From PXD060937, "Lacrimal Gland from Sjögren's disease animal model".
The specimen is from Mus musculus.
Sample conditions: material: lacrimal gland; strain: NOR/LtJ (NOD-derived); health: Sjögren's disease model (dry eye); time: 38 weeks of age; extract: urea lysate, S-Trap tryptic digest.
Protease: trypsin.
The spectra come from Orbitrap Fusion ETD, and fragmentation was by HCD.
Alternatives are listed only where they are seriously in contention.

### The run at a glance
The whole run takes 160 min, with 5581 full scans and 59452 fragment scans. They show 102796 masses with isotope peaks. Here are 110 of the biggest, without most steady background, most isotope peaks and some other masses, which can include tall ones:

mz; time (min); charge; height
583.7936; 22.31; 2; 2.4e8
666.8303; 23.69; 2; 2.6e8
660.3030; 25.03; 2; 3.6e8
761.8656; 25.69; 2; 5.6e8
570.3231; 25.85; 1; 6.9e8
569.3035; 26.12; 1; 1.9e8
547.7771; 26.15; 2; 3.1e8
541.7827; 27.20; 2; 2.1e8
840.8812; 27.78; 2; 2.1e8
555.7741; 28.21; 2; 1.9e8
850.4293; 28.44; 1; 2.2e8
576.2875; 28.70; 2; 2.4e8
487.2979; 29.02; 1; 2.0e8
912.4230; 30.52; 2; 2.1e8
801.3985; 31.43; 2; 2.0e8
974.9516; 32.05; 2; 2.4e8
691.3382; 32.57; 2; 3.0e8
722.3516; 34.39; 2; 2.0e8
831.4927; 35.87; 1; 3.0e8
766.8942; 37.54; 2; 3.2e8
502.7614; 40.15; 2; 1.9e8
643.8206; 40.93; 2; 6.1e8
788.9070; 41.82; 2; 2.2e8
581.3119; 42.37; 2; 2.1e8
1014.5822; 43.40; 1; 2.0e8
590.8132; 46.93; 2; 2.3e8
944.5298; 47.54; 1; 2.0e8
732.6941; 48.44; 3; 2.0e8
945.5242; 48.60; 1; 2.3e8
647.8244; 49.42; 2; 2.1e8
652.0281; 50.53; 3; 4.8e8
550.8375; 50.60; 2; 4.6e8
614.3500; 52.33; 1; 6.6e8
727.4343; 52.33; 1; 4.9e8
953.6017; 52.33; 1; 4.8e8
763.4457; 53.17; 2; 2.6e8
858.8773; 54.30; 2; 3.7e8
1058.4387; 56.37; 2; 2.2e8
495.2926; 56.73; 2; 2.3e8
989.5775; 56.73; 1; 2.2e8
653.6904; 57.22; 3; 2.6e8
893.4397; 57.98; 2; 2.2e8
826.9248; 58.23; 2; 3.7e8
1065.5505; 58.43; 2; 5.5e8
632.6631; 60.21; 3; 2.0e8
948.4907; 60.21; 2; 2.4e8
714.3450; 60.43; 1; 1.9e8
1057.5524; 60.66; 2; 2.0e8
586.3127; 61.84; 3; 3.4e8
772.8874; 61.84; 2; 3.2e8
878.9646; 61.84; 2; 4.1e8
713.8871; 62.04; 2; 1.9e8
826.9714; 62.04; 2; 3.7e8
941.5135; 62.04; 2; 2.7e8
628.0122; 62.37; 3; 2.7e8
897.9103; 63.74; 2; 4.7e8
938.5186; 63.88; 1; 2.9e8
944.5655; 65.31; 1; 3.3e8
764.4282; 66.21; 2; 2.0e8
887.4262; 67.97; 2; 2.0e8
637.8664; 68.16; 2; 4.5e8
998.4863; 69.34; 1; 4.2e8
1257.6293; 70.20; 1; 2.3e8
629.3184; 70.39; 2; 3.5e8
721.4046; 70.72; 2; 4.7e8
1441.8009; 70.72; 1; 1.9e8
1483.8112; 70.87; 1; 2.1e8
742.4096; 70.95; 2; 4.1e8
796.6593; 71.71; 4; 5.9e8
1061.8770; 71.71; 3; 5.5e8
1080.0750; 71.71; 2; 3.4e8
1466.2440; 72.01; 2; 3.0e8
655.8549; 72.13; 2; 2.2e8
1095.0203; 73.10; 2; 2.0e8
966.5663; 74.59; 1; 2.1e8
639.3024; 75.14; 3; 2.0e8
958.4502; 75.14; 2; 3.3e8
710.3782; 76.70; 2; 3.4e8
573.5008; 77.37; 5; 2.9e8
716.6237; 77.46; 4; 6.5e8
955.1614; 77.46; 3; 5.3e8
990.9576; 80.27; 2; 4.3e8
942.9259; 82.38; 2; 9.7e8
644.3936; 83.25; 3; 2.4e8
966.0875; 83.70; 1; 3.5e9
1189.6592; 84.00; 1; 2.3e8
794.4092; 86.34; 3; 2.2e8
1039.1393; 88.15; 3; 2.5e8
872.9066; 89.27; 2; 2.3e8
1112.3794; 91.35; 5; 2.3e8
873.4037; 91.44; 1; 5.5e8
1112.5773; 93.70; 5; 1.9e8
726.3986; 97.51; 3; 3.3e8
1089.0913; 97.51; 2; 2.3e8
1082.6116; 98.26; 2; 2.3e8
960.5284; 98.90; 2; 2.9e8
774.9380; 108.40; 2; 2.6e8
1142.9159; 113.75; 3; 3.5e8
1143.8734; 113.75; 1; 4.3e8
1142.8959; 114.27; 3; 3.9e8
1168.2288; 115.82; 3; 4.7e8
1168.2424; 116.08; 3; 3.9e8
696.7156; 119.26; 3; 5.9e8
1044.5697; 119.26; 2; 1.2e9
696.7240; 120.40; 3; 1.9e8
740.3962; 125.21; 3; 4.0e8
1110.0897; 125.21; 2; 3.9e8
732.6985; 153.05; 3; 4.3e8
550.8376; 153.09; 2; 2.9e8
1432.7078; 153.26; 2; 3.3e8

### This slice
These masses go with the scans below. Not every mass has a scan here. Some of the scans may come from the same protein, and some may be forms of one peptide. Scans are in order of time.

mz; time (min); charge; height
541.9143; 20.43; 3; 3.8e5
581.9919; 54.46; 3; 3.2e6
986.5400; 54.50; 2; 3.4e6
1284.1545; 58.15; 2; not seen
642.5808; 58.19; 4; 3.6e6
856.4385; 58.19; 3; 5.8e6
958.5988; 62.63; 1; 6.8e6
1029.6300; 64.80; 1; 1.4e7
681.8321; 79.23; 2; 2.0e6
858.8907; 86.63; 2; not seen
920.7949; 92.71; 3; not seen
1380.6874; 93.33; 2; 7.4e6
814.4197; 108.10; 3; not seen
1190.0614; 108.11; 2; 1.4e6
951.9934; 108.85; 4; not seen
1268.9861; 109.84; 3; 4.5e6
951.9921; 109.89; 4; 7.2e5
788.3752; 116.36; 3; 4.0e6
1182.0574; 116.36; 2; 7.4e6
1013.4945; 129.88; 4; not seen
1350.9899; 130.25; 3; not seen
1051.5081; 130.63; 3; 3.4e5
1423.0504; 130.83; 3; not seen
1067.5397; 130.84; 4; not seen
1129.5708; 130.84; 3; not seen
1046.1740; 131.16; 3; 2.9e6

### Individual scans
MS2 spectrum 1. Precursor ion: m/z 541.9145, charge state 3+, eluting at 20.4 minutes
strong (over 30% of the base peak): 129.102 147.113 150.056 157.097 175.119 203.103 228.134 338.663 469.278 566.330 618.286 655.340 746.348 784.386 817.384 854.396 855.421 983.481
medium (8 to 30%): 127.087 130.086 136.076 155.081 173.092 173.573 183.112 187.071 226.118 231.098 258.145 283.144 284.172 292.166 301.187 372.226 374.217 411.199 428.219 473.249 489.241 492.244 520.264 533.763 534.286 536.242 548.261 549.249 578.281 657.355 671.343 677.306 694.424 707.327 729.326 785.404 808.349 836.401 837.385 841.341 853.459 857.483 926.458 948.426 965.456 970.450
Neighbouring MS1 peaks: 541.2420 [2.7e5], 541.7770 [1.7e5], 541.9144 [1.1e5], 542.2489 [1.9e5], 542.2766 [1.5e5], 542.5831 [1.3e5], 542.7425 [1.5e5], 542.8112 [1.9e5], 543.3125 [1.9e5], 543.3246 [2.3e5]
What each peak is: 175.12 [y1], 374.22 [y3], 489.24 [y4], 618.29 [y5], 746.35 [y6], 817.38 [y7], 948.43 [y8], 411.20 [b4], 548.26 [b5], 338.66 [b6++], 729.33 [y6-NH3], 520.26 [a5], 536.24 [precursor-NH3+++]
Proposed peptide: QS[Dehydrated]VNHQMAQEDAQR
Assignment confidence: 0.75
Alternatives: something unlisted, probability 0.25
From: Annexin A7 (Anxa7, Q07076), if the peptide is right

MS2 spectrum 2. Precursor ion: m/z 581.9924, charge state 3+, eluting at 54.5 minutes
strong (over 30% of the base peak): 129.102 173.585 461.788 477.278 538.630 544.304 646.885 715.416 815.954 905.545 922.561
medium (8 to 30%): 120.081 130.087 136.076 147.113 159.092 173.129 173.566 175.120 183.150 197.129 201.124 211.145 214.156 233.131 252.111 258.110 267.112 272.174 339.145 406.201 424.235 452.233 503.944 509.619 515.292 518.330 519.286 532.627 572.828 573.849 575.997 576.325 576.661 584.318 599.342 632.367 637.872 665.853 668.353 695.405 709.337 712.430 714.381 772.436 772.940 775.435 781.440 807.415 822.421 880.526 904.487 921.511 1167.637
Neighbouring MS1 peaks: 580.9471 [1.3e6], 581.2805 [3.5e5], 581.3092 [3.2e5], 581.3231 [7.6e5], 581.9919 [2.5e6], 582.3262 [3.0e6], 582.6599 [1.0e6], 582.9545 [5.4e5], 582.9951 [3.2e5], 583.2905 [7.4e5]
What each peak is: 175.12 [y1], 272.17 [y2], 599.34 [y5], 712.43 [y6], 922.56 [y8], 461.79 [y8++], 518.33 [y9++], 646.89 [y11++], 715.42 [y12++], 477.28 [y12+++], 772.44 [y13++], 515.29 [y13+++], 815.95 [y14++], 544.30 [y14+++], 201.12 [b2], 452.23 [b4], 709.34 [b6], 822.42 [b7], 695.41 [y6-NH3], 905.55 [y8-NH3], 573.85 [y10-NH3++], 637.87 [y11-H2O++], 173.13 [a2], 424.24 [a4], 576.00 [precursor-H2O+++], 576.33 [precursor-NH3+++], 183.15 [internal LP-CO], 211.15 [internal LP], 252.11 [internal NH], 258.11 [internal EQ], 267.11 [internal HE], 339.15 [internal SNH], 576.66 [precursor-NH3+++ isotope], 772.94 [y13++ isotope]
Proposed peptide: ISNHEQLPILGNRPR
Assignment confidence: 0.99
Alternatives: nothing close
From: H-2 class II histocompatibility antigen gamma chain (Cd74, P04441)

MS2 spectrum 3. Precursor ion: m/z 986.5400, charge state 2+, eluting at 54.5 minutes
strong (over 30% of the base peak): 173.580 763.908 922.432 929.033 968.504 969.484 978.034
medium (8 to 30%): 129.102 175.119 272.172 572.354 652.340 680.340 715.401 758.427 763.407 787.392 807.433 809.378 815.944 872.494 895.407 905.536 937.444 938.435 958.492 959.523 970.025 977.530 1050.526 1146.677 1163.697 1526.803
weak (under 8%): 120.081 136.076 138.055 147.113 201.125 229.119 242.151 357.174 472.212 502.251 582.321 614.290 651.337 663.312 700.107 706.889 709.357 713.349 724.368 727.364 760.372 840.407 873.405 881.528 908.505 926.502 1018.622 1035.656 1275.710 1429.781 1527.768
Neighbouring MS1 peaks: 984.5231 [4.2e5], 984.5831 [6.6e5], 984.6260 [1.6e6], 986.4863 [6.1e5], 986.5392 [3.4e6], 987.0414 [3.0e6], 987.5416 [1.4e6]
Compared with scan 2, this peptide measures about 228.11 Da heavier. Recurring here: that scan's y1, y2, y12++ and y14++. Moved by the same mass: scan 2's b4 to 680.34 (b6 here), b6 to 937.44 (b8 here), b7 to 1050.53 (b9 here).
What each peak is: 175.12 [y1], 272.17 [y2], 1035.66 [y9], 1163.70 [y10], 1429.78 [y12], 715.40 [y12++], 815.94 [y14++], 872.49 [y15++], 929.03 [y16++], 229.12 [b2], 680.34 [b6], 809.38 [b7], 937.44 [b8], 1050.53 [b9], 582.32 [y5-NH3], 905.54 [y8-NH3], 1018.62 [y9-NH3], 1146.68 [y10-NH3], 1275.71 [y11-NH3], 763.41 [y13-H2O++], 807.43 [y14-NH3++], 663.31 [b6-NH3], 706.89 [b13-H2O++], 1526.80 [b14-H2O], 1527.77 [b14-NH3], 763.91 [b14-H2O++], 201.13 [a2], 652.34 [a6], 977.53 [precursor-H2O++], 978.03 [precursor-NH3++], 242.15 [internal QL]
Proposed peptide: DLISNHEQLPILGNRPR
Assignment confidence: 0.99
Alternatives: nothing close
From: H-2 class II histocompatibility antigen gamma chain (Cd74, P04441)

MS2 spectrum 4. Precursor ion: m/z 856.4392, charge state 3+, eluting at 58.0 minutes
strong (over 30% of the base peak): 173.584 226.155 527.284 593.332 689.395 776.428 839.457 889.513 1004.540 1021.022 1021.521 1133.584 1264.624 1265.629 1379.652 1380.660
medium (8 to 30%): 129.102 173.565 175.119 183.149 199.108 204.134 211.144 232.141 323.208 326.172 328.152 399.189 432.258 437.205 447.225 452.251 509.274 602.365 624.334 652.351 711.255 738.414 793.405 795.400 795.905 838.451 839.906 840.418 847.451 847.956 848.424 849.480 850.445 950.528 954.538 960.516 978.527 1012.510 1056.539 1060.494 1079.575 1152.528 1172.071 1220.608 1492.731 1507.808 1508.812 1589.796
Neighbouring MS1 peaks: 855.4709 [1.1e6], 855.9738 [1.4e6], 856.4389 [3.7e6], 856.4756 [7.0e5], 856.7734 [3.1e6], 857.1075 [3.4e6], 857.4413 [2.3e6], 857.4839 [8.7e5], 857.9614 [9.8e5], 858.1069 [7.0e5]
What each peak is: 175.12 [y1], 432.26 [y4], 602.37 [y6], 689.40 [y7], 776.43 [y8], 889.51 [y9], 1004.54 [y10], 1133.58 [y11], 1264.62 [y12], 1379.65 [y13], 1492.73 [y14], 1589.80 [y15], 795.40 [y15++], 1021.02 [y19++], 1056.54 [y20++], 226.16 [b2], 527.28 [b5], 624.33 [b6], 849.48 [b8], 978.53 [b9], 652.35 [b12++], 839.91 [b15++], 1012.51 [y19-NH3++], 509.27 [b5-H2O], 960.52 [b9-H2O], 950.53 [a9], 850.45 [precursor-H2O+++], 183.15 [internal PL-CO], 199.11 [internal PT], 211.14 [internal PL], 323.21 [internal PPK], 326.17 [internal PLD], 328.15 [internal PTE], 399.19 [internal PTEA], 452.25 [internal PPKE], 795.91 [y15++ isotope], 1021.52 [y19++ isotope], 1265.63 [y12 isotope], 1380.66 [y13 isotope]
Proposed peptide: KPTEAPPKEPLDMEDLSSGLGVTR
Assignment confidence: 0.99
Alternatives: nothing close
From: a variant or close relative of H-2 class II histocompatibility antigen gamma chain (Cd74, P04441)

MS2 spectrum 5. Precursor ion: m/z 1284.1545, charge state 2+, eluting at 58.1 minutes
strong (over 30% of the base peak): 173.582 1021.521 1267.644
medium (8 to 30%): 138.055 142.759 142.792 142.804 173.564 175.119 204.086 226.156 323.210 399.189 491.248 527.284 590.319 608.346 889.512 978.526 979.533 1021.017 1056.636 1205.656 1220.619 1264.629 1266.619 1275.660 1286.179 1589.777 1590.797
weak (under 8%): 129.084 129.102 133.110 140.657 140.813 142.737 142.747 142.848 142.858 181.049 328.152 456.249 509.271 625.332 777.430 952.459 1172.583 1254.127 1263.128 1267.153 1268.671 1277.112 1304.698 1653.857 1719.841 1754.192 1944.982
The same neutral mass as scan 4, in a different charge state and at about the same time. The peaks in common include scan 4's b2, b5, b9, y1, y9, y12, y15 and y19++.
What each peak is: 175.12 [y1], 889.51 [y9], 1264.63 [y12], 1589.78 [y15], 1021.02 [y19++], 226.16 [b2], 456.25 [b4], 527.28 [b5], 978.53 [b9], 509.27 [b5-H2O], 1275.66 [precursor-NH3++], 323.21 [internal PPK], 328.15 [internal PTE], 399.19 [internal PTEA]
Proposed peptide: KPTEAPPKEPLDMEDLSSGLGVTR
Assignment confidence: 0.90
Alternatives: nothing close
From: a variant or close relative of H-2 class II histocompatibility antigen gamma chain (Cd74, P04441)

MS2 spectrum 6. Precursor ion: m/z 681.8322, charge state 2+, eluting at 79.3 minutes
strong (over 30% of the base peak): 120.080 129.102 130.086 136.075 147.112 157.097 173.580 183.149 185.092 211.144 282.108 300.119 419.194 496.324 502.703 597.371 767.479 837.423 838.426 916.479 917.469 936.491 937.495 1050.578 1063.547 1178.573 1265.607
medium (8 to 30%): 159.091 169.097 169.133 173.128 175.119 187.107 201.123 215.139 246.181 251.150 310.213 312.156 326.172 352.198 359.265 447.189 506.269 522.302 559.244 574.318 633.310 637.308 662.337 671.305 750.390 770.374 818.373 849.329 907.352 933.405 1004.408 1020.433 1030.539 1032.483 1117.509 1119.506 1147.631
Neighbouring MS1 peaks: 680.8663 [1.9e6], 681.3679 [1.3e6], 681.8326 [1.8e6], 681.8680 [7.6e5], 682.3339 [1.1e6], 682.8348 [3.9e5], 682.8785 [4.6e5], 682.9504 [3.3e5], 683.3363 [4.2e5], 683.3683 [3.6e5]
What each peak is: 147.11 [y1], 246.18 [y2], 359.27 [y3], 496.32 [y4], 597.37 [y5], 767.48 [y7], 916.48 [y8], 1063.55 [y9], 1178.57 [y10], 1265.61 [y11], 633.31 [y11++], 185.09 [b2], 300.12 [b3], 447.19 [b4], 1004.41 [b9], 502.70 [b9++], 559.24 [b10++], 129.10 [y1-H2O], 130.09 [y1-NH3], 282.11 [b3-H2O], 849.33 [b8-H2O], 157.10 [a2], 419.19 [a4], 215.14 [internal LT], 251.15 [internal HL], 352.20 [internal LTH], 120.08 [F immonium]
Proposed peptide: PSDFC[Methylthio]GLTHLVK
Assignment confidence: 0.99
Alternatives: nothing close
From: Leucine-rich repeat-containing protein 59 (Lrrc59, Q922Q8)

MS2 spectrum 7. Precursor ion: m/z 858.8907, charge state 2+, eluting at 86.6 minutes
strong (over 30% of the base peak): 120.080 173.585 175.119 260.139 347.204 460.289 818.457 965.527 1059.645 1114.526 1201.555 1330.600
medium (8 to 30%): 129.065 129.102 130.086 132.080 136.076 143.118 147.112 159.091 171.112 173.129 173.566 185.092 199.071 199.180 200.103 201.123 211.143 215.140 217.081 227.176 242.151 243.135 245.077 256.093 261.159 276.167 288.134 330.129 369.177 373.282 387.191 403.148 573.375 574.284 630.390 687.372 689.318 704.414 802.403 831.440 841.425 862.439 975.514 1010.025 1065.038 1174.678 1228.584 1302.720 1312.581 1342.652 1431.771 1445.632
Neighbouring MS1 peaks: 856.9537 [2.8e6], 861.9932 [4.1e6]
What each peak is: 175.12 [y1], 276.17 [y2], 347.20 [y3], 460.29 [y4], 573.38 [y5], 704.41 [y6], 818.46 [y7], 965.53 [y8], 1114.53 [y9], 1201.56 [y10], 1330.60 [y11], 1445.63 [y12], 171.11 [b2], 387.19 [b4], 1312.58 [y11-H2O], 369.18 [b4-H2O], 143.12 [a2], 199.07 [internal TD-H2O], 199.18 [internal IL-CO], 217.08 [internal TD], 227.18 [internal IL], 245.08 [internal DE], 403.15 [internal GTDE], 120.08 [F immonium]
Proposed peptide: LGTDESC[Methylthio]FNMILATR
Assignment confidence: 0.99
Alternatives: nothing close
From: Annexin A7 (Anxa7, Q07076)

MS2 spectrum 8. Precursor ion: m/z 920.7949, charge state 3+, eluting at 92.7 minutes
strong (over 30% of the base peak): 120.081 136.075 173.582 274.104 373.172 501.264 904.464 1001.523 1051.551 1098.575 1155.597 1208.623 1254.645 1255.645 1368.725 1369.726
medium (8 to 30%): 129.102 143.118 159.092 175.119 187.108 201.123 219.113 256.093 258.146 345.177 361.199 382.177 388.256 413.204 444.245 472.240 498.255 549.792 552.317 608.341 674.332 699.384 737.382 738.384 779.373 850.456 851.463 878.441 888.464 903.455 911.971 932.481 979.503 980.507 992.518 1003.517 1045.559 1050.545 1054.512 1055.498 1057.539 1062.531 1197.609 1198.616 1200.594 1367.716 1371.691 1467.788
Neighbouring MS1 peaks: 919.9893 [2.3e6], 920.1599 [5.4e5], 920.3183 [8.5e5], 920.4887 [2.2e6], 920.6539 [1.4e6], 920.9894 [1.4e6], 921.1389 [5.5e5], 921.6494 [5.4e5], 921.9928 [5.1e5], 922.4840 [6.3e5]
What each peak is: 175.12 [y1], 361.20 [y2], 904.46 [y7], 1001.52 [y8], 501.26 [y8++], 1098.58 [y9], 549.79 [y9++], 1155.60 [y10], 1062.53 [y20++], 219.11 [b2], 382.18 [b3], 256.09 [internal EGS-H2O], 274.10 [internal EGS], 413.20 [internal PSLD], 498.26 [internal PSALE], 120.08 [F immonium], 136.08 [Y immonium], 159.09 [W immonium]
Proposed peptide: FAYAPSALEGSPSLDVGPPPFGLEWR
Assignment confidence: 0.90
Alternatives: nothing close
From: Tapasin (Tapbp, Q91WI5)

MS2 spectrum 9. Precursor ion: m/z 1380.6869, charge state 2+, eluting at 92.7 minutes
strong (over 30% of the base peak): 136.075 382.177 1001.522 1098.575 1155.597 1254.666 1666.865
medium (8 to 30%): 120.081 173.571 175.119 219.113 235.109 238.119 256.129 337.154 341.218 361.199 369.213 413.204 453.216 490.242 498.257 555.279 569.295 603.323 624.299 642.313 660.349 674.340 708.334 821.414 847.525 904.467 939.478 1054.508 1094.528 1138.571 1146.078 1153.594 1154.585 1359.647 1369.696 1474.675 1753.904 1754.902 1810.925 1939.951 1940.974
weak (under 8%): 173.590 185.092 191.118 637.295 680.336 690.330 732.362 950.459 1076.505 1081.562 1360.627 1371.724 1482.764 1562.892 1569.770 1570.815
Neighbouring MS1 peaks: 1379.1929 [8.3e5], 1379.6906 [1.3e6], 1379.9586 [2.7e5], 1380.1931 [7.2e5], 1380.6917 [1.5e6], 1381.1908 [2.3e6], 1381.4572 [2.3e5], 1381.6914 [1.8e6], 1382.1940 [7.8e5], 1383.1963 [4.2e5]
The same neutral mass as scan 8, in a different charge state and at about the same time. Shared peaks include scan 8's b2, b3, y1, y2, y7, y8, y9 and y10.
What each peak is: 175.12 [y1], 361.20 [y2], 490.24 [y3], 603.32 [y4], 660.35 [y5], 904.47 [y7], 1001.52 [y8], 1098.58 [y9], 1155.60 [y10], 1254.67 [y11], 1369.70 [y12], 1482.76 [y13], 1666.87 [y15], 1753.90 [y16], 1810.93 [y17], 1939.95 [y18], 1154.59 [y22++], 219.11 [b2], 382.18 [b3], 453.22 [b4], 637.30 [b6], 708.33 [b7], 821.41 [b8], 950.46 [b9], 1094.53 [b11], 1081.56 [y9-NH3], 1138.57 [y10-NH3], 1146.08 [y22-NH3++], 690.33 [b7-H2O], 1076.51 [b11-H2O], 191.12 [a2], 680.34 [a7], 185.09 [internal PS], 235.11 [internal AY], 238.12 [internal APS-H2O], 256.13 [internal APS], 369.21 [internal PSAL], 413.20 [internal PSLD], 498.26 [internal PSALE], 555.28 [internal PSALEG], 569.30 [internal PSLDVG], 120.08 [F immonium], 136.08 [Y immonium], 1754.90 [y16 isotope]
Proposed peptide: FAYAPSALEGSPSLDVGPPPFGLEWR
Assignment confidence: 0.99
Alternatives: nothing close
From: Tapasin (Tapbp, Q91WI5)

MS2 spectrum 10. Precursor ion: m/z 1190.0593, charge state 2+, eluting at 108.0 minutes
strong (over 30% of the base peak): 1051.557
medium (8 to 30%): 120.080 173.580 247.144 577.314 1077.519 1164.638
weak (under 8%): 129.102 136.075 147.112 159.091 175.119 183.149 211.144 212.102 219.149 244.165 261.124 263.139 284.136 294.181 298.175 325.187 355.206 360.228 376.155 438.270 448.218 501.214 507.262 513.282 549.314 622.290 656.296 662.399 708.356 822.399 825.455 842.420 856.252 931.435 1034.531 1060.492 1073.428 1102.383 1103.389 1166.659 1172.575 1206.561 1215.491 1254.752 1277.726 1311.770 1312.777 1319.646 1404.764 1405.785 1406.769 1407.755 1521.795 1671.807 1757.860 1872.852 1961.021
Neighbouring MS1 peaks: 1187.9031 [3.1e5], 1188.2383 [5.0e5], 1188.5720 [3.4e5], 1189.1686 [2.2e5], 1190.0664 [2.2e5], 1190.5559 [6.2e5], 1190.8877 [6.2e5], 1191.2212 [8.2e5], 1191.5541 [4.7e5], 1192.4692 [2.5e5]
What each peak is: 175.12 [y1], 549.31 [y4], 662.40 [y5], 825.46 [y6], 1051.56 [y8], 1164.64 [y9], 1277.73 [y10], 1406.77 [y11], 1521.80 [y12], 1872.85 [y15], 247.14 [b2], 360.23 [b3], 507.26 [b4], 622.29 [b5], 1102.38 [b9], 1034.53 [y8-NH3], 219.15 [a2], 183.15 [internal IP-CO], 211.14 [internal IP], 261.12 [internal IM[Oxidation]], 376.16 [internal IM[Oxidation]D], 120.08 [F immonium], 136.08 [Y immonium], 1103.39 [b9 isotope]
Proposed peptide: VFIM[Oxidation]DSC[Methylthio]DELIPEYLNFIR
Assignment confidence: 0.99
Alternatives: nothing close
From: Heat shock protein HSP 90-beta (Hsp90ab1, P11499)

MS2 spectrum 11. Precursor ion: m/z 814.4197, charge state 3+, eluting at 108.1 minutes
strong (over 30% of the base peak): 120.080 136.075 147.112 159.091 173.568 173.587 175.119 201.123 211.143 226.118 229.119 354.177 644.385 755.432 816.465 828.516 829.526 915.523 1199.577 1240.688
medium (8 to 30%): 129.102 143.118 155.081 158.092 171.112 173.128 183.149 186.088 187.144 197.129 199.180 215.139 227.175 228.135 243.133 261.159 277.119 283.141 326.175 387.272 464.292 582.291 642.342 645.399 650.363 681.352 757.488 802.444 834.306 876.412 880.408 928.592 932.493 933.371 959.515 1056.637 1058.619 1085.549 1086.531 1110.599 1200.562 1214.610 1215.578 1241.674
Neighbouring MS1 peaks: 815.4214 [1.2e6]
What each peak is: 147.11 [y1], 187.14 [y3++], 644.39 [y6], 757.49 [y7], 828.52 [y8], 464.29 [y9++], 1056.64 [y10], 186.09 [b2], 834.31 [b8], 933.37 [b9], 129.10 [y1-H2O], 158.09 [a2]
Proposed peptide: NAIDDGC[Methylthio]VVPGAGAVEVALAEALIK
Assignment confidence: 0.90
Alternatives: nothing close
From: T-complex protein 1 subunit zeta (Cct6a, P80317)

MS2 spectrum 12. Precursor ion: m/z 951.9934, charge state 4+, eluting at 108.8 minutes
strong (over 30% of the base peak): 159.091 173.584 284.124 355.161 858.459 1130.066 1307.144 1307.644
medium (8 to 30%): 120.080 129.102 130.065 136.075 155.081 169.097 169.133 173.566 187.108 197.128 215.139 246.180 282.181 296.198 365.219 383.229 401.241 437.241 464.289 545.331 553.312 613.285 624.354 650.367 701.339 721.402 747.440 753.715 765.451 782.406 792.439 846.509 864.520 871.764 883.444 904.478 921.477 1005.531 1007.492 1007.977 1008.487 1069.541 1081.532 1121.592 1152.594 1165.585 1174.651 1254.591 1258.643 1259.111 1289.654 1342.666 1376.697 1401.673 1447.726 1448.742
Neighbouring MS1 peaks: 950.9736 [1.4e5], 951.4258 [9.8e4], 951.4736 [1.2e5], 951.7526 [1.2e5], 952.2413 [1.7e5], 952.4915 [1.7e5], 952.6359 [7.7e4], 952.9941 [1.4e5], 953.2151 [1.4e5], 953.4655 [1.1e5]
What each peak is: 246.18 [y2], 545.33 [y5], 858.46 [y8], 1005.53 [y9], 1152.59 [y10], 1289.65 [y11], 1376.70 [y12], 1447.73 [y13], 1081.53 [y19++], 1130.07 [y20++], 753.72 [y20+++], 1165.59 [y21++], 1307.14 [y24++], 871.76 [y24+++], 1342.67 [y25++], 187.11 [b2], 401.24 [b4], 765.45 [b8], 864.52 [b9], 129.10 [y1-H2O], 169.10 [b2-H2O], 282.18 [b3-H2O], 383.23 [b4-H2O], 747.44 [b8-H2O], 846.51 [b9-H2O], 155.08 [internal PG], 169.13 [internal PV-CO], 197.13 [internal PV], 215.14 [internal LT], 284.12 [internal PGE], 296.20 [internal PVV], 355.16 [internal APGE], 365.22 [internal PAPV], 437.24 [internal PPEL], 464.29 [internal PAPVV], 553.31 [internal PVVWA], 613.29 [internal PSEGLE], 624.35 [internal PVVWAA], 650.37 [internal PAPVVW], 120.08 [F immonium], 159.09 [W immonium], 1307.64 [y24++ isotope], 1448.74 [y13 isotope]
Proposed peptide: VSLTPAPVVWAAPGEAPPELLC[Methylthio]LASHFFPSEGLEVK
Assignment confidence: 0.90
Alternatives: nothing close
From: Tapasin (Tapbp, Q91WI5)

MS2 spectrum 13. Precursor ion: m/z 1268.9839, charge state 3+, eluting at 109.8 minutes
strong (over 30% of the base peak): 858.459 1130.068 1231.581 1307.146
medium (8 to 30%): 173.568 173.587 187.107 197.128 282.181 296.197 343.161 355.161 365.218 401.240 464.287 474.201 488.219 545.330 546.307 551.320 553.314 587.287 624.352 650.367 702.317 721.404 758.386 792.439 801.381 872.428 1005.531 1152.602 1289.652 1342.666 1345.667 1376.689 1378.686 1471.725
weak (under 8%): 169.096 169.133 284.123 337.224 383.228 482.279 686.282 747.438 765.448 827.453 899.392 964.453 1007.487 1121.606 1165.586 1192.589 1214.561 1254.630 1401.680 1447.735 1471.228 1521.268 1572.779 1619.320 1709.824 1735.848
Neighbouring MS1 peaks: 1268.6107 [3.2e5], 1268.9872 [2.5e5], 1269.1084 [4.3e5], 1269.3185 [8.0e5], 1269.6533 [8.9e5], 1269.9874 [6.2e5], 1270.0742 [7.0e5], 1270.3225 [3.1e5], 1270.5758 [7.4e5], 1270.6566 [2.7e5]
Same neutral mass as scan 12, in a different charge state. The peaks in common include that scan's y10, y11, y12, y13, y20++, y21++, y24++ and y25++.
What each peak is: 545.33 [y5], 858.46 [y8], 1005.53 [y9], 1152.60 [y10], 1289.65 [y11], 1376.69 [y12], 1447.74 [y13], 1709.82 [y15], 1130.07 [y20++], 1165.59 [y21++], 1307.15 [y24++], 1342.67 [y25++], 1471.23 [y27++], 187.11 [b2], 401.24 [b4], 765.45 [b8], 169.10 [b2-H2O], 282.18 [b3-H2O], 383.23 [b4-H2O], 551.32 [b6-H2O], 747.44 [b8-H2O], 284.12 [internal PGE], 296.20 [internal PVV], 355.16 [internal APGE], 365.22 [internal PAPV], 464.29 [internal PAPVV], 482.28 [internal PVVW], 553.31 [internal PVVWA], 624.35 [internal PVVWAA], 650.37 [internal PAPVVW], 1471.73 [y27++ isotope]
Proposed peptide: VSLTPAPVVWAAPGEAPPELLC[Methylthio]LASHFFPSEGLEVK
Assignment confidence: 0.90
Alternatives: nothing close
From: Tapasin (Tapbp, Q91WI5)

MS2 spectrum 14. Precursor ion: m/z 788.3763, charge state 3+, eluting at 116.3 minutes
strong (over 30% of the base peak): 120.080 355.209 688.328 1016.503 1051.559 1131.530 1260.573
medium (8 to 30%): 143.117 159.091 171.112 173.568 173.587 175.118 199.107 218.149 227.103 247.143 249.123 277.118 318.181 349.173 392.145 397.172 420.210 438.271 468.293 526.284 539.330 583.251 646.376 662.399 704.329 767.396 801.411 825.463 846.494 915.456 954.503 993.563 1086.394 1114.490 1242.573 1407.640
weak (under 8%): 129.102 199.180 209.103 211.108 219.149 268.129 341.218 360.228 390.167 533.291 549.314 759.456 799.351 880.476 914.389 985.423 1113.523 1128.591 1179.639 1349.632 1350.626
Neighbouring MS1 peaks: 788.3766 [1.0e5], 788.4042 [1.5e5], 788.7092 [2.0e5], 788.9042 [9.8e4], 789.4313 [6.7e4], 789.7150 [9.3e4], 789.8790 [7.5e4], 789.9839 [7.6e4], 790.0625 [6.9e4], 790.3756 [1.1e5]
Against scan 10, the neutral mass is about 16.00 Da lighter. The peaks in common include that scan's b2, b3, y1, y4, y5, y6 and y8. Moved by the same mass: that scan's b9 to 1086.39.
What each peak is: 175.12 [y1], 549.31 [y4], 662.40 [y5], 825.46 [y6], 954.50 [y7], 1051.56 [y8], 526.28 [y8++], 247.14 [b2], 360.23 [b3], 1086.39 [b9], 219.15 [a2], 390.17 [internal PEY], 120.08 [F immonium]
Proposed peptide: VFIMDSC[Methylthio]DELIPEYLNFIR
Assignment confidence: 0.99
Alternatives: nothing close
From: Heat shock protein HSP 90-beta (Hsp90ab1, P11499)

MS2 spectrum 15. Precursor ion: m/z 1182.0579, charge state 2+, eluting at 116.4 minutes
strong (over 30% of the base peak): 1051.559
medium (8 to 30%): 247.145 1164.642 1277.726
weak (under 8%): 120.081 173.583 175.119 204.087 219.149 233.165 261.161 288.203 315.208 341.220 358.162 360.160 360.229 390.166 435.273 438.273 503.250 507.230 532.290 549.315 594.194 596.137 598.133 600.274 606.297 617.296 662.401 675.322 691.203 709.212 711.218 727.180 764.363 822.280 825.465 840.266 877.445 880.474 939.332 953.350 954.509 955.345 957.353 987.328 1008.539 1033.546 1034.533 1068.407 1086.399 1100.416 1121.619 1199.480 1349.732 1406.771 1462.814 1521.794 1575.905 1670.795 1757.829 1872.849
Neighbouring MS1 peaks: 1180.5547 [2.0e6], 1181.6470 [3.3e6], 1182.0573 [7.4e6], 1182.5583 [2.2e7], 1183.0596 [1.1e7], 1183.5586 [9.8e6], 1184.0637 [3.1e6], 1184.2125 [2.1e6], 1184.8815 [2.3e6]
The same neutral mass as scan 14, at another charge and at about the same time. Shared peaks include scan 14's b3, b9, y1, y4, y5, y6, y7 and y8.
What each peak is: 175.12 [y1], 288.20 [y2], 435.27 [y3], 549.32 [y4], 662.40 [y5], 825.47 [y6], 954.51 [y7], 1051.56 [y8], 1164.64 [y9], 1277.73 [y10], 1406.77 [y11], 1521.79 [y12], 1670.80 [y13], 1757.83 [y14], 1872.85 [y15], 247.15 [b2], 360.23 [b3], 606.30 [b5], 957.35 [b8], 1086.40 [b9], 1199.48 [b10], 532.29 [y4-NH3], 1033.55 [y8-H2O], 1034.53 [y8-NH3], 675.32 [b6-H2O], 219.15 [a2], 233.17 [internal FI-CO], 261.16 [internal FI], 358.16 [internal DEL], 360.16 [internal IMD], 390.17 [internal PEY], 503.25 [internal IPEY], 507.23 [internal FIMD], 617.30 [internal PEYLN], 764.36 [internal PEYLNF], 120.08 [F immonium]
Proposed peptide: VFIMDSC[Methylthio]DELIPEYLNFIR
Assignment confidence: 0.99
Alternatives: nothing close
From: Heat shock protein HSP 90-beta (Hsp90ab1, P11499)

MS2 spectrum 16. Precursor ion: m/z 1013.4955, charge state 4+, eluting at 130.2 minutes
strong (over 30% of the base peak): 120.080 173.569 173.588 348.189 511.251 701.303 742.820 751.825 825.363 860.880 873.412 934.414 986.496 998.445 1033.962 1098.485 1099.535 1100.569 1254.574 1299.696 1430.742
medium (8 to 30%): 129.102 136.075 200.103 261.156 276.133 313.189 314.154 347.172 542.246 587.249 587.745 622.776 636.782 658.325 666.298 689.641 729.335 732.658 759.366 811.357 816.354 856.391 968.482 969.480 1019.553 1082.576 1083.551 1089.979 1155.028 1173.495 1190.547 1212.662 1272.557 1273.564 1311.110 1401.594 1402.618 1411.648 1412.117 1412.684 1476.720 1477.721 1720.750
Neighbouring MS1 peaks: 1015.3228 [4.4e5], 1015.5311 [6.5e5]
What each peak is: 261.16 [y2], 348.19 [y3], 511.25 [y4], 658.33 [y5], 759.37 [y6], 873.41 [y7], 986.50 [y8], 1212.66 [y10], 1299.70 [y11], 1430.74 [y12], 729.34 [b6], 1173.50 [b10], 587.25 [b10++], 1272.56 [b11], 636.78 [b11++], 1401.59 [b12], 701.30 [b12++], 751.83 [b13++], 825.36 [b14++], 1720.75 [b15], 860.88 [b15++], 934.41 [b16++], 998.45 [b17++], 1033.96 [b18++], 689.64 [b18+++], 1098.49 [b19++], 732.66 [b19+++], 1155.03 [b20++], 1190.55 [b21++], 1254.57 [b22++], 1311.11 [b23++], 129.10 [y1-H2O], 856.39 [y7-NH3], 968.48 [y8-H2O], 969.48 [y8-NH3], 1019.55 [y18-H2O++], 742.82 [b13-H2O++], 816.35 [b14-H2O++], 1089.98 [b19-NH3++], 1411.65 [b25-NH3++], 200.10 [internal QA], 276.13 [internal FQ], 313.19 [internal IAQ], 347.17 [internal AFQ], 120.08 [F immonium], 136.08 [Y immonium], 1273.56 [b11 isotope]
Proposed peptide: PEEVHHGEEEVETFAFQAEIAQLMSLIINTFYSNK
Assignment confidence: 0.99
Alternatives: nothing close
From: Heat shock protein HSP 90-beta (Hsp90ab1, P11499)

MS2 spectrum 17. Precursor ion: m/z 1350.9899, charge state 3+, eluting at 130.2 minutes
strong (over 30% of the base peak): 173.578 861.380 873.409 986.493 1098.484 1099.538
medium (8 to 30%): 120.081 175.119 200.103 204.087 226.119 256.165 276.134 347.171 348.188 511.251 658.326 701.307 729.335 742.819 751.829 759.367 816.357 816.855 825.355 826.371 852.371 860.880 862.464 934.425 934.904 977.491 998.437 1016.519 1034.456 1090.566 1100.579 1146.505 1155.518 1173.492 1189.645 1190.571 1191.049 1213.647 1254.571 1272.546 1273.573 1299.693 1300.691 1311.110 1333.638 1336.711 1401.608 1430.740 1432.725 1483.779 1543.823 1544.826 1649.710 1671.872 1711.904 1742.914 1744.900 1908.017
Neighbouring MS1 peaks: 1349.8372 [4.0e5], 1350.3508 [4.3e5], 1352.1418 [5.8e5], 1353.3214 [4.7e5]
The same neutral mass as scan 16, in a different charge state and at about the same time. The peaks in common include that scan's y3, y4, y5, y6, y7, y8, y11 and y12.
What each peak is: 348.19 [y3], 511.25 [y4], 658.33 [y5], 759.37 [y6], 873.41 [y7], 986.49 [y8], 1299.69 [y11], 1430.74 [y12], 1543.82 [y13], 1671.87 [y14], 1742.91 [y15], 729.34 [b6], 1173.49 [b10], 1272.55 [b11], 1401.61 [b12], 701.31 [b12++], 751.83 [b13++], 1649.71 [b14], 825.36 [b14++], 860.88 [b15++], 934.43 [b16++], 998.44 [b17++], 1098.48 [b19++], 1254.57 [b22++], 1311.11 [b23++], 742.82 [b13-H2O++], 816.36 [b14-H2O++], 1146.51 [b20-NH3++], 200.10 [internal QA], 276.13 [internal FQ], 347.17 [internal AFQ], 120.08 [F immonium], 816.86 [b14-H2O++ isotope], 861.38 [b15++ isotope], 1300.69 [y11 isotope], 1544.83 [y13 isotope]
Proposed peptide: PEEVHHGEEEVETFAFQAEIAQLMSLIINTFYSNK
Assignment confidence: 0.99
Alternatives: nothing close
From: Heat shock protein HSP 90-beta (Hsp90ab1, P11499)

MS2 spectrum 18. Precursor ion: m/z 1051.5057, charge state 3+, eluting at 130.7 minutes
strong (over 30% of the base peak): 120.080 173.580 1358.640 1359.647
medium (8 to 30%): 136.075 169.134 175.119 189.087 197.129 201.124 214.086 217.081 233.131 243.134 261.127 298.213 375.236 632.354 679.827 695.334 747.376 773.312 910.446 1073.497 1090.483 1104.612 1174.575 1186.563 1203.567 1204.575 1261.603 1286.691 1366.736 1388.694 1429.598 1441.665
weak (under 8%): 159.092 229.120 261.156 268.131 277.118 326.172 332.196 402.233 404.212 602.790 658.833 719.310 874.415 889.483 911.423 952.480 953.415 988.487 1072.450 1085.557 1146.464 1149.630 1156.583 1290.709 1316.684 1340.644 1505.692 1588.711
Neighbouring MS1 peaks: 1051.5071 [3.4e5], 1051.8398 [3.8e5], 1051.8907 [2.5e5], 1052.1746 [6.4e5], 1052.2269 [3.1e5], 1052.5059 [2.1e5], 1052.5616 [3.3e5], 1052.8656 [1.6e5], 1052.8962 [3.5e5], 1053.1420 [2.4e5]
What each peak is: 175.12 [y1], 375.24 [y3], 632.35 [y5], 747.38 [y6], 910.45 [y7], 1073.50 [y8], 1174.58 [y9], 1261.60 [y10], 1358.64 [y11], 679.83 [y11++], 1505.69 [y12], 217.08 [b2], 719.31 [b7], 1090.48 [b10], 1203.57 [b11], 1340.64 [y11-H2O], 874.42 [y14-H2O++], 1359.65 [y23-H2O++], 1072.45 [b10-H2O], 189.09 [a2], 201.12 [internal LS], 243.13 [internal EL], 298.21 [internal ILA], 332.20 [internal ALF], 120.08 [F immonium], 136.08 [Y immonium], 159.09 [W immonium], 1204.58 [b11 isotope]
Proposed peptide: SELSGNMEELILALFM[Oxidation]PSTYYDAWSLR
Assignment confidence: 0.99
Alternatives: nothing close
From: Annexin A7 (Anxa7, Q07076)

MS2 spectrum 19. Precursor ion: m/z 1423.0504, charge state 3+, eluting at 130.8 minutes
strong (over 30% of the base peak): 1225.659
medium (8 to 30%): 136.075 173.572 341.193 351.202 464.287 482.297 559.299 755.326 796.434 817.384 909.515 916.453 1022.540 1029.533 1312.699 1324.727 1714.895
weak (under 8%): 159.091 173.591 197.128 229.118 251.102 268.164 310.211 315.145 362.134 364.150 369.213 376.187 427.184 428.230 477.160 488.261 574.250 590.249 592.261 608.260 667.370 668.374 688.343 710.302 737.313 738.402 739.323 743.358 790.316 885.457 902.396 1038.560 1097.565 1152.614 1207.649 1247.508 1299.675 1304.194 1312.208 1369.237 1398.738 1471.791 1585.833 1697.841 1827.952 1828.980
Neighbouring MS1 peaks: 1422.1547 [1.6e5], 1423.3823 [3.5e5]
What each peak is: 341.19 [y3], 488.26 [y4], 559.30 [y5], 688.34 [y6], 817.38 [y7], 916.45 [y8], 1029.53 [y9], 1225.66 [y11], 1324.73 [y12], 1471.79 [y13], 1585.83 [y14], 1714.90 [y15], 1827.95 [y16], 1312.21 [y23++], 229.12 [b2], 608.26 [b5], 755.33 [b6], 902.40 [b7], 1247.51 [b10], 1207.65 [y11-H2O], 1697.84 [y15-NH3], 590.25 [b5-H2O], 737.31 [b6-H2O], 197.13 [internal VP], 251.10 [internal YS], 268.16 [internal LPG], 310.21 [internal PVL], 315.15 [internal WQ], 364.15 [internal SEF], 369.21 [internal PGLT], 428.23 [internal IWQ], 482.30 [internal PGLTI], 667.37 [internal PVLVEE], 668.37 [internal PGLTIW], 136.08 [Y immonium], 159.09 [W immonium], 1312.70 [y23++ isotope]
Proposed peptide: LDYSEFFTEDVGQLPGLTIWQIENFVPVLVEEAFHGK
Assignment confidence: 0.99
Alternatives: nothing close
From: Protein flightless-1 homolog (Flii, Q9JJ28)

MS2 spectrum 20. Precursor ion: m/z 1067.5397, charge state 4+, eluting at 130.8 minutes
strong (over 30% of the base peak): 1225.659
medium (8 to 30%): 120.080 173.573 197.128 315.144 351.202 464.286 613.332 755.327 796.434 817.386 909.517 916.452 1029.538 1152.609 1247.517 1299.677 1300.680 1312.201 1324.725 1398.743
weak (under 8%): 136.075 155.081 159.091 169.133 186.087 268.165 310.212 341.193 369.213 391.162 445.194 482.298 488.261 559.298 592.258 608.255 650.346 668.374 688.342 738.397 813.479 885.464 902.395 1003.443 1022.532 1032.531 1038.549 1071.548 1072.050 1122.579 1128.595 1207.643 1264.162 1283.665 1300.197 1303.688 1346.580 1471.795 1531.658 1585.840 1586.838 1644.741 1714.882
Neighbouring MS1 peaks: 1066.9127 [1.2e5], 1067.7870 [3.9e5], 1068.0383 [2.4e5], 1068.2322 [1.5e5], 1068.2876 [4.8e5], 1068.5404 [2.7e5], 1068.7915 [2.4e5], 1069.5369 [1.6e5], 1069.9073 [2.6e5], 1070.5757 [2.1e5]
The same neutral mass as scan 19, at another charge and at about the same time. Shared peaks include that scan's y8, y9, y11, y12, y13, y14, y15 and y23++.
What each peak is: 341.19 [y3], 488.26 [y4], 559.30 [y5], 688.34 [y6], 817.39 [y7], 916.45 [y8], 1029.54 [y9], 1128.60 [y10], 1225.66 [y11], 613.33 [y11++], 1324.73 [y12], 1471.80 [y13], 1585.84 [y14], 1714.88 [y15], 1071.55 [y18++], 1312.20 [y23++], 1122.58 [y30+++], 608.26 [b5], 755.33 [b6], 902.40 [b7], 1003.44 [b8], 1247.52 [b10], 1346.58 [b11], 1531.66 [b13], 1644.74 [b14], 1207.64 [y11-H2O], 1303.69 [y23-NH3++], 155.08 [internal PG], 169.13 [internal VP-CO], 186.09 [internal GQ], 197.13 [internal VP], 268.17 [internal LPG], 310.21 [internal PVL], 315.14 [internal WQ], 369.21 [internal PGLT], 391.16 [internal ENF], 445.19 [internal TEDV], 482.30 [internal PGLTI], 668.37 [internal PGLTIW], 120.08 [F immonium], 136.08 [Y immonium], 159.09 [W immonium], 1072.05 [y18++ isotope], 1586.84 [y14 isotope]
Proposed peptide: LDYSEFFTEDVGQLPGLTIWQIENFVPVLVEEAFHGK
Assignment confidence: 0.99
Alternatives: nothing close
From: Protein flightless-1 homolog (Flii, Q9JJ28)

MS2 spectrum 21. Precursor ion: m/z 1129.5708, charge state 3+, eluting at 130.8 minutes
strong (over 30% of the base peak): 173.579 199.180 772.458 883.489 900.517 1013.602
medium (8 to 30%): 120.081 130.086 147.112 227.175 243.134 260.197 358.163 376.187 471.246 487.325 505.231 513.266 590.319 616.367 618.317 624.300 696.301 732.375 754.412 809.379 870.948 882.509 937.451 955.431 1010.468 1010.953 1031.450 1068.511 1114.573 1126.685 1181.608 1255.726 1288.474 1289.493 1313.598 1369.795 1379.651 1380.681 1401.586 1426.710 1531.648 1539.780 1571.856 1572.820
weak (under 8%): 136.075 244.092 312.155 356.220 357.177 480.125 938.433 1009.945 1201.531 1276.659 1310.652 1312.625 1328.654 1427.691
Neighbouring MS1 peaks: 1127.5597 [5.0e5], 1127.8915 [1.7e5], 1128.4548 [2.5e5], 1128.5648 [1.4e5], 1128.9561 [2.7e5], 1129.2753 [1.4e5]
What each peak is: 147.11 [y1], 260.20 [y2], 487.33 [y4], 616.37 [y5], 772.46 [y7], 900.52 [y8], 1013.60 [y9], 1126.69 [y10], 1255.73 [y11], 1328.65 [y23++], 227.18 [b2], 356.22 [b3], 471.25 [b4], 618.32 [b5], 1539.78 [b13], 1009.95 [b17++], 130.09 [y1-NH3], 882.51 [y8-H2O], 883.49 [y8-NH3], 199.18 [a2], 590.32 [a5], 243.13 [internal LE], 244.09 [internal EN], 357.18 [internal ENI], 358.16 [internal LED], 376.19 [internal DFI], 480.13 [internal QC[Methylthio]SD], 505.23 [internal LEDF], 120.08 [F immonium]
Proposed peptide: LLEDFISDVEHQLQC[Methylthio]SDIEILQGVENIIK
Assignment confidence: 0.99
Alternatives: nothing close
From: Tripartite motif-containing 12C (Trim12c, D3Z3L3)

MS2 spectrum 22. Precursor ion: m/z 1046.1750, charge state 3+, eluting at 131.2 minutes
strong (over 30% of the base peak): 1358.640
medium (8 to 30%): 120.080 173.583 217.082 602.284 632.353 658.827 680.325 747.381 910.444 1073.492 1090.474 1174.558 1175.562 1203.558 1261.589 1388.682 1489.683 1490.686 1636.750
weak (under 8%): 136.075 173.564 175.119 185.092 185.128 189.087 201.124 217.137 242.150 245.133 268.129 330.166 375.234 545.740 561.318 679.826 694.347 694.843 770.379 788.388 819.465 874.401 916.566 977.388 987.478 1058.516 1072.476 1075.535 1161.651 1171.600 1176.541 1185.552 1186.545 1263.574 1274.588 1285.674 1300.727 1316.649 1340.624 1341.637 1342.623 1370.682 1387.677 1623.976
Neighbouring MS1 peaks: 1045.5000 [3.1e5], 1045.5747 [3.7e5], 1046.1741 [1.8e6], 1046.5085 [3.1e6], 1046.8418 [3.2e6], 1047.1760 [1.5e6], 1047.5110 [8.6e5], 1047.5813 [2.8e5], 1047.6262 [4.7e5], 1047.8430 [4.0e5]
Against scan 18, this peptide measures about 15.99 Da lighter. The peaks in common include scan 18's y3, y5, y6, y7, y9, y10, y11 and y11++. Moved by the same mass: that scan's y12 to 1489.68.
What each peak is: 175.12 [y1], 375.23 [y3], 561.32 [y4], 632.35 [y5], 747.38 [y6], 910.44 [y7], 1174.56 [y9], 1261.59 [y10], 1358.64 [y11], 679.83 [y11++], 1489.68 [y12], 1636.75 [y13], 217.08 [b2], 330.17 [b3], 977.39 [b9], 1090.47 [b10], 1203.56 [b11], 1316.65 [b12], 1387.68 [b13], 1340.62 [y11-H2O], 1072.48 [b10-H2O], 1185.55 [b11-H2O], 1186.55 [b11-NH3], 189.09 [a2], 1175.56 [a11], 185.09 [internal PS], 185.13 [internal LA], 201.12 [internal LS], 120.08 [F immonium], 136.08 [Y immonium], 680.33 [y11++ isotope], 1341.64 [y11-H2O isotope], 1388.68 [b13 isotope], 1490.69 [y12 isotope]
Proposed peptide: SELSGNMEELILALFMPSTYYDAWSLR
Assignment confidence: 0.99
Alternatives: nothing close
From: Annexin A7 (Anxa7, Q07076)

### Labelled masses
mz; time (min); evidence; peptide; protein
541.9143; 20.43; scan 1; QS[Dehydrated]VNHQMAQEDAQR (uncertain); Anxa7, if the peptide is right
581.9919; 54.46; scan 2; ISNHEQLPILGNRPR; Cd74
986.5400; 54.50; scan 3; DLISNHEQLPILGNRPR; Cd74
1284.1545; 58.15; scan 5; KPTEAPPKEPLDMEDLSSGLGVTR; a variant or close relative of Cd74
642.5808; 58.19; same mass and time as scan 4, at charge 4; KPTEAPPKEPLDMEDLSSGLGVTR; a variant or close relative of Cd74
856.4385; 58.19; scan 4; KPTEAPPKEPLDMEDLSSGLGVTR; a variant or close relative of Cd74
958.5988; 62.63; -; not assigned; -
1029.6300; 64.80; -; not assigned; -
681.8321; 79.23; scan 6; PSDFC[Methylthio]GLTHLVK; Lrrc59
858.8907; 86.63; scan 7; LGTDESC[Methylthio]FNMILATR; Anxa7
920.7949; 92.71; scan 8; FAYAPSALEGSPSLDVGPPPFGLEWR; Tapbp
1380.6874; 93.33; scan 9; FAYAPSALEGSPSLDVGPPPFGLEWR; Tapbp
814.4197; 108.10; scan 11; NAIDDGC[Methylthio]VVPGAGAVEVALAEALIK; Cct6a
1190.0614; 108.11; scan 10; VFIM[Oxidation]DSC[Methylthio]DELIPEYLNFIR; Hsp90ab1
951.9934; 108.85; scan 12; VSLTPAPVVWAAPGEAPPELLC[Methylthio]LASHFFPSEGLEVK; Tapbp
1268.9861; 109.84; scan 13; VSLTPAPVVWAAPGEAPPELLC[Methylthio]LASHFFPSEGLEVK; Tapbp
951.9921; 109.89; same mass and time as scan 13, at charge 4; VSLTPAPVVWAAPGEAPPELLC[Methylthio]LASHFFPSEGLEVK; Tapbp
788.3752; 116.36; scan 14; VFIMDSC[Methylthio]DELIPEYLNFIR; Hsp90ab1
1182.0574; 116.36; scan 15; VFIMDSC[Methylthio]DELIPEYLNFIR; Hsp90ab1
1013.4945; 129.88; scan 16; PEEVHHGEEEVETFAFQAEIAQLMSLIINTFYSNK; Hsp90ab1
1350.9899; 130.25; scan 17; PEEVHHGEEEVETFAFQAEIAQLMSLIINTFYSNK; Hsp90ab1
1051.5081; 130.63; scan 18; SELSGNMEELILALFM[Oxidation]PSTYYDAWSLR; Anxa7
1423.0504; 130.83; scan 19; LDYSEFFTEDVGQLPGLTIWQIENFVPVLVEEAFHGK; Flii
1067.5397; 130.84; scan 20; LDYSEFFTEDVGQLPGLTIWQIENFVPVLVEEAFHGK; Flii
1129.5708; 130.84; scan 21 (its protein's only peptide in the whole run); LLEDFISDVEHQLQC[Methylthio]SDIEILQGVENIIK; Trim12c (rests on one peptide)
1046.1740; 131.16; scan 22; SELSGNMEELILALFMPSTYYDAWSLR; Anxa7

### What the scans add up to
- Scans 2, 3, 4 and 5: 3 peptides of H-2 class II histocompatibility antigen gamma chain (Cd74, P04441) or of its close relatives.
- Scans 7, 18 and 22: 2 peptides of Annexin A7 (Anxa7, Q07076). These scans cover residues 216-242 and 332-346 of its 463 residues. Scan 1 may belong here too.
- Scans 8, 9, 12 and 13: 2 peptides of Tapasin (Tapbp, Q91WI5). These scans cover residues 185-210 and 297-332 of its 466 residues.
- Scans 10, 14, 15, 16 and 17: 2 peptides of Heat shock protein HSP 90-beta (Hsp90ab1, P11499). These scans cover residues 2-36 and 360-378 of its 724 residues.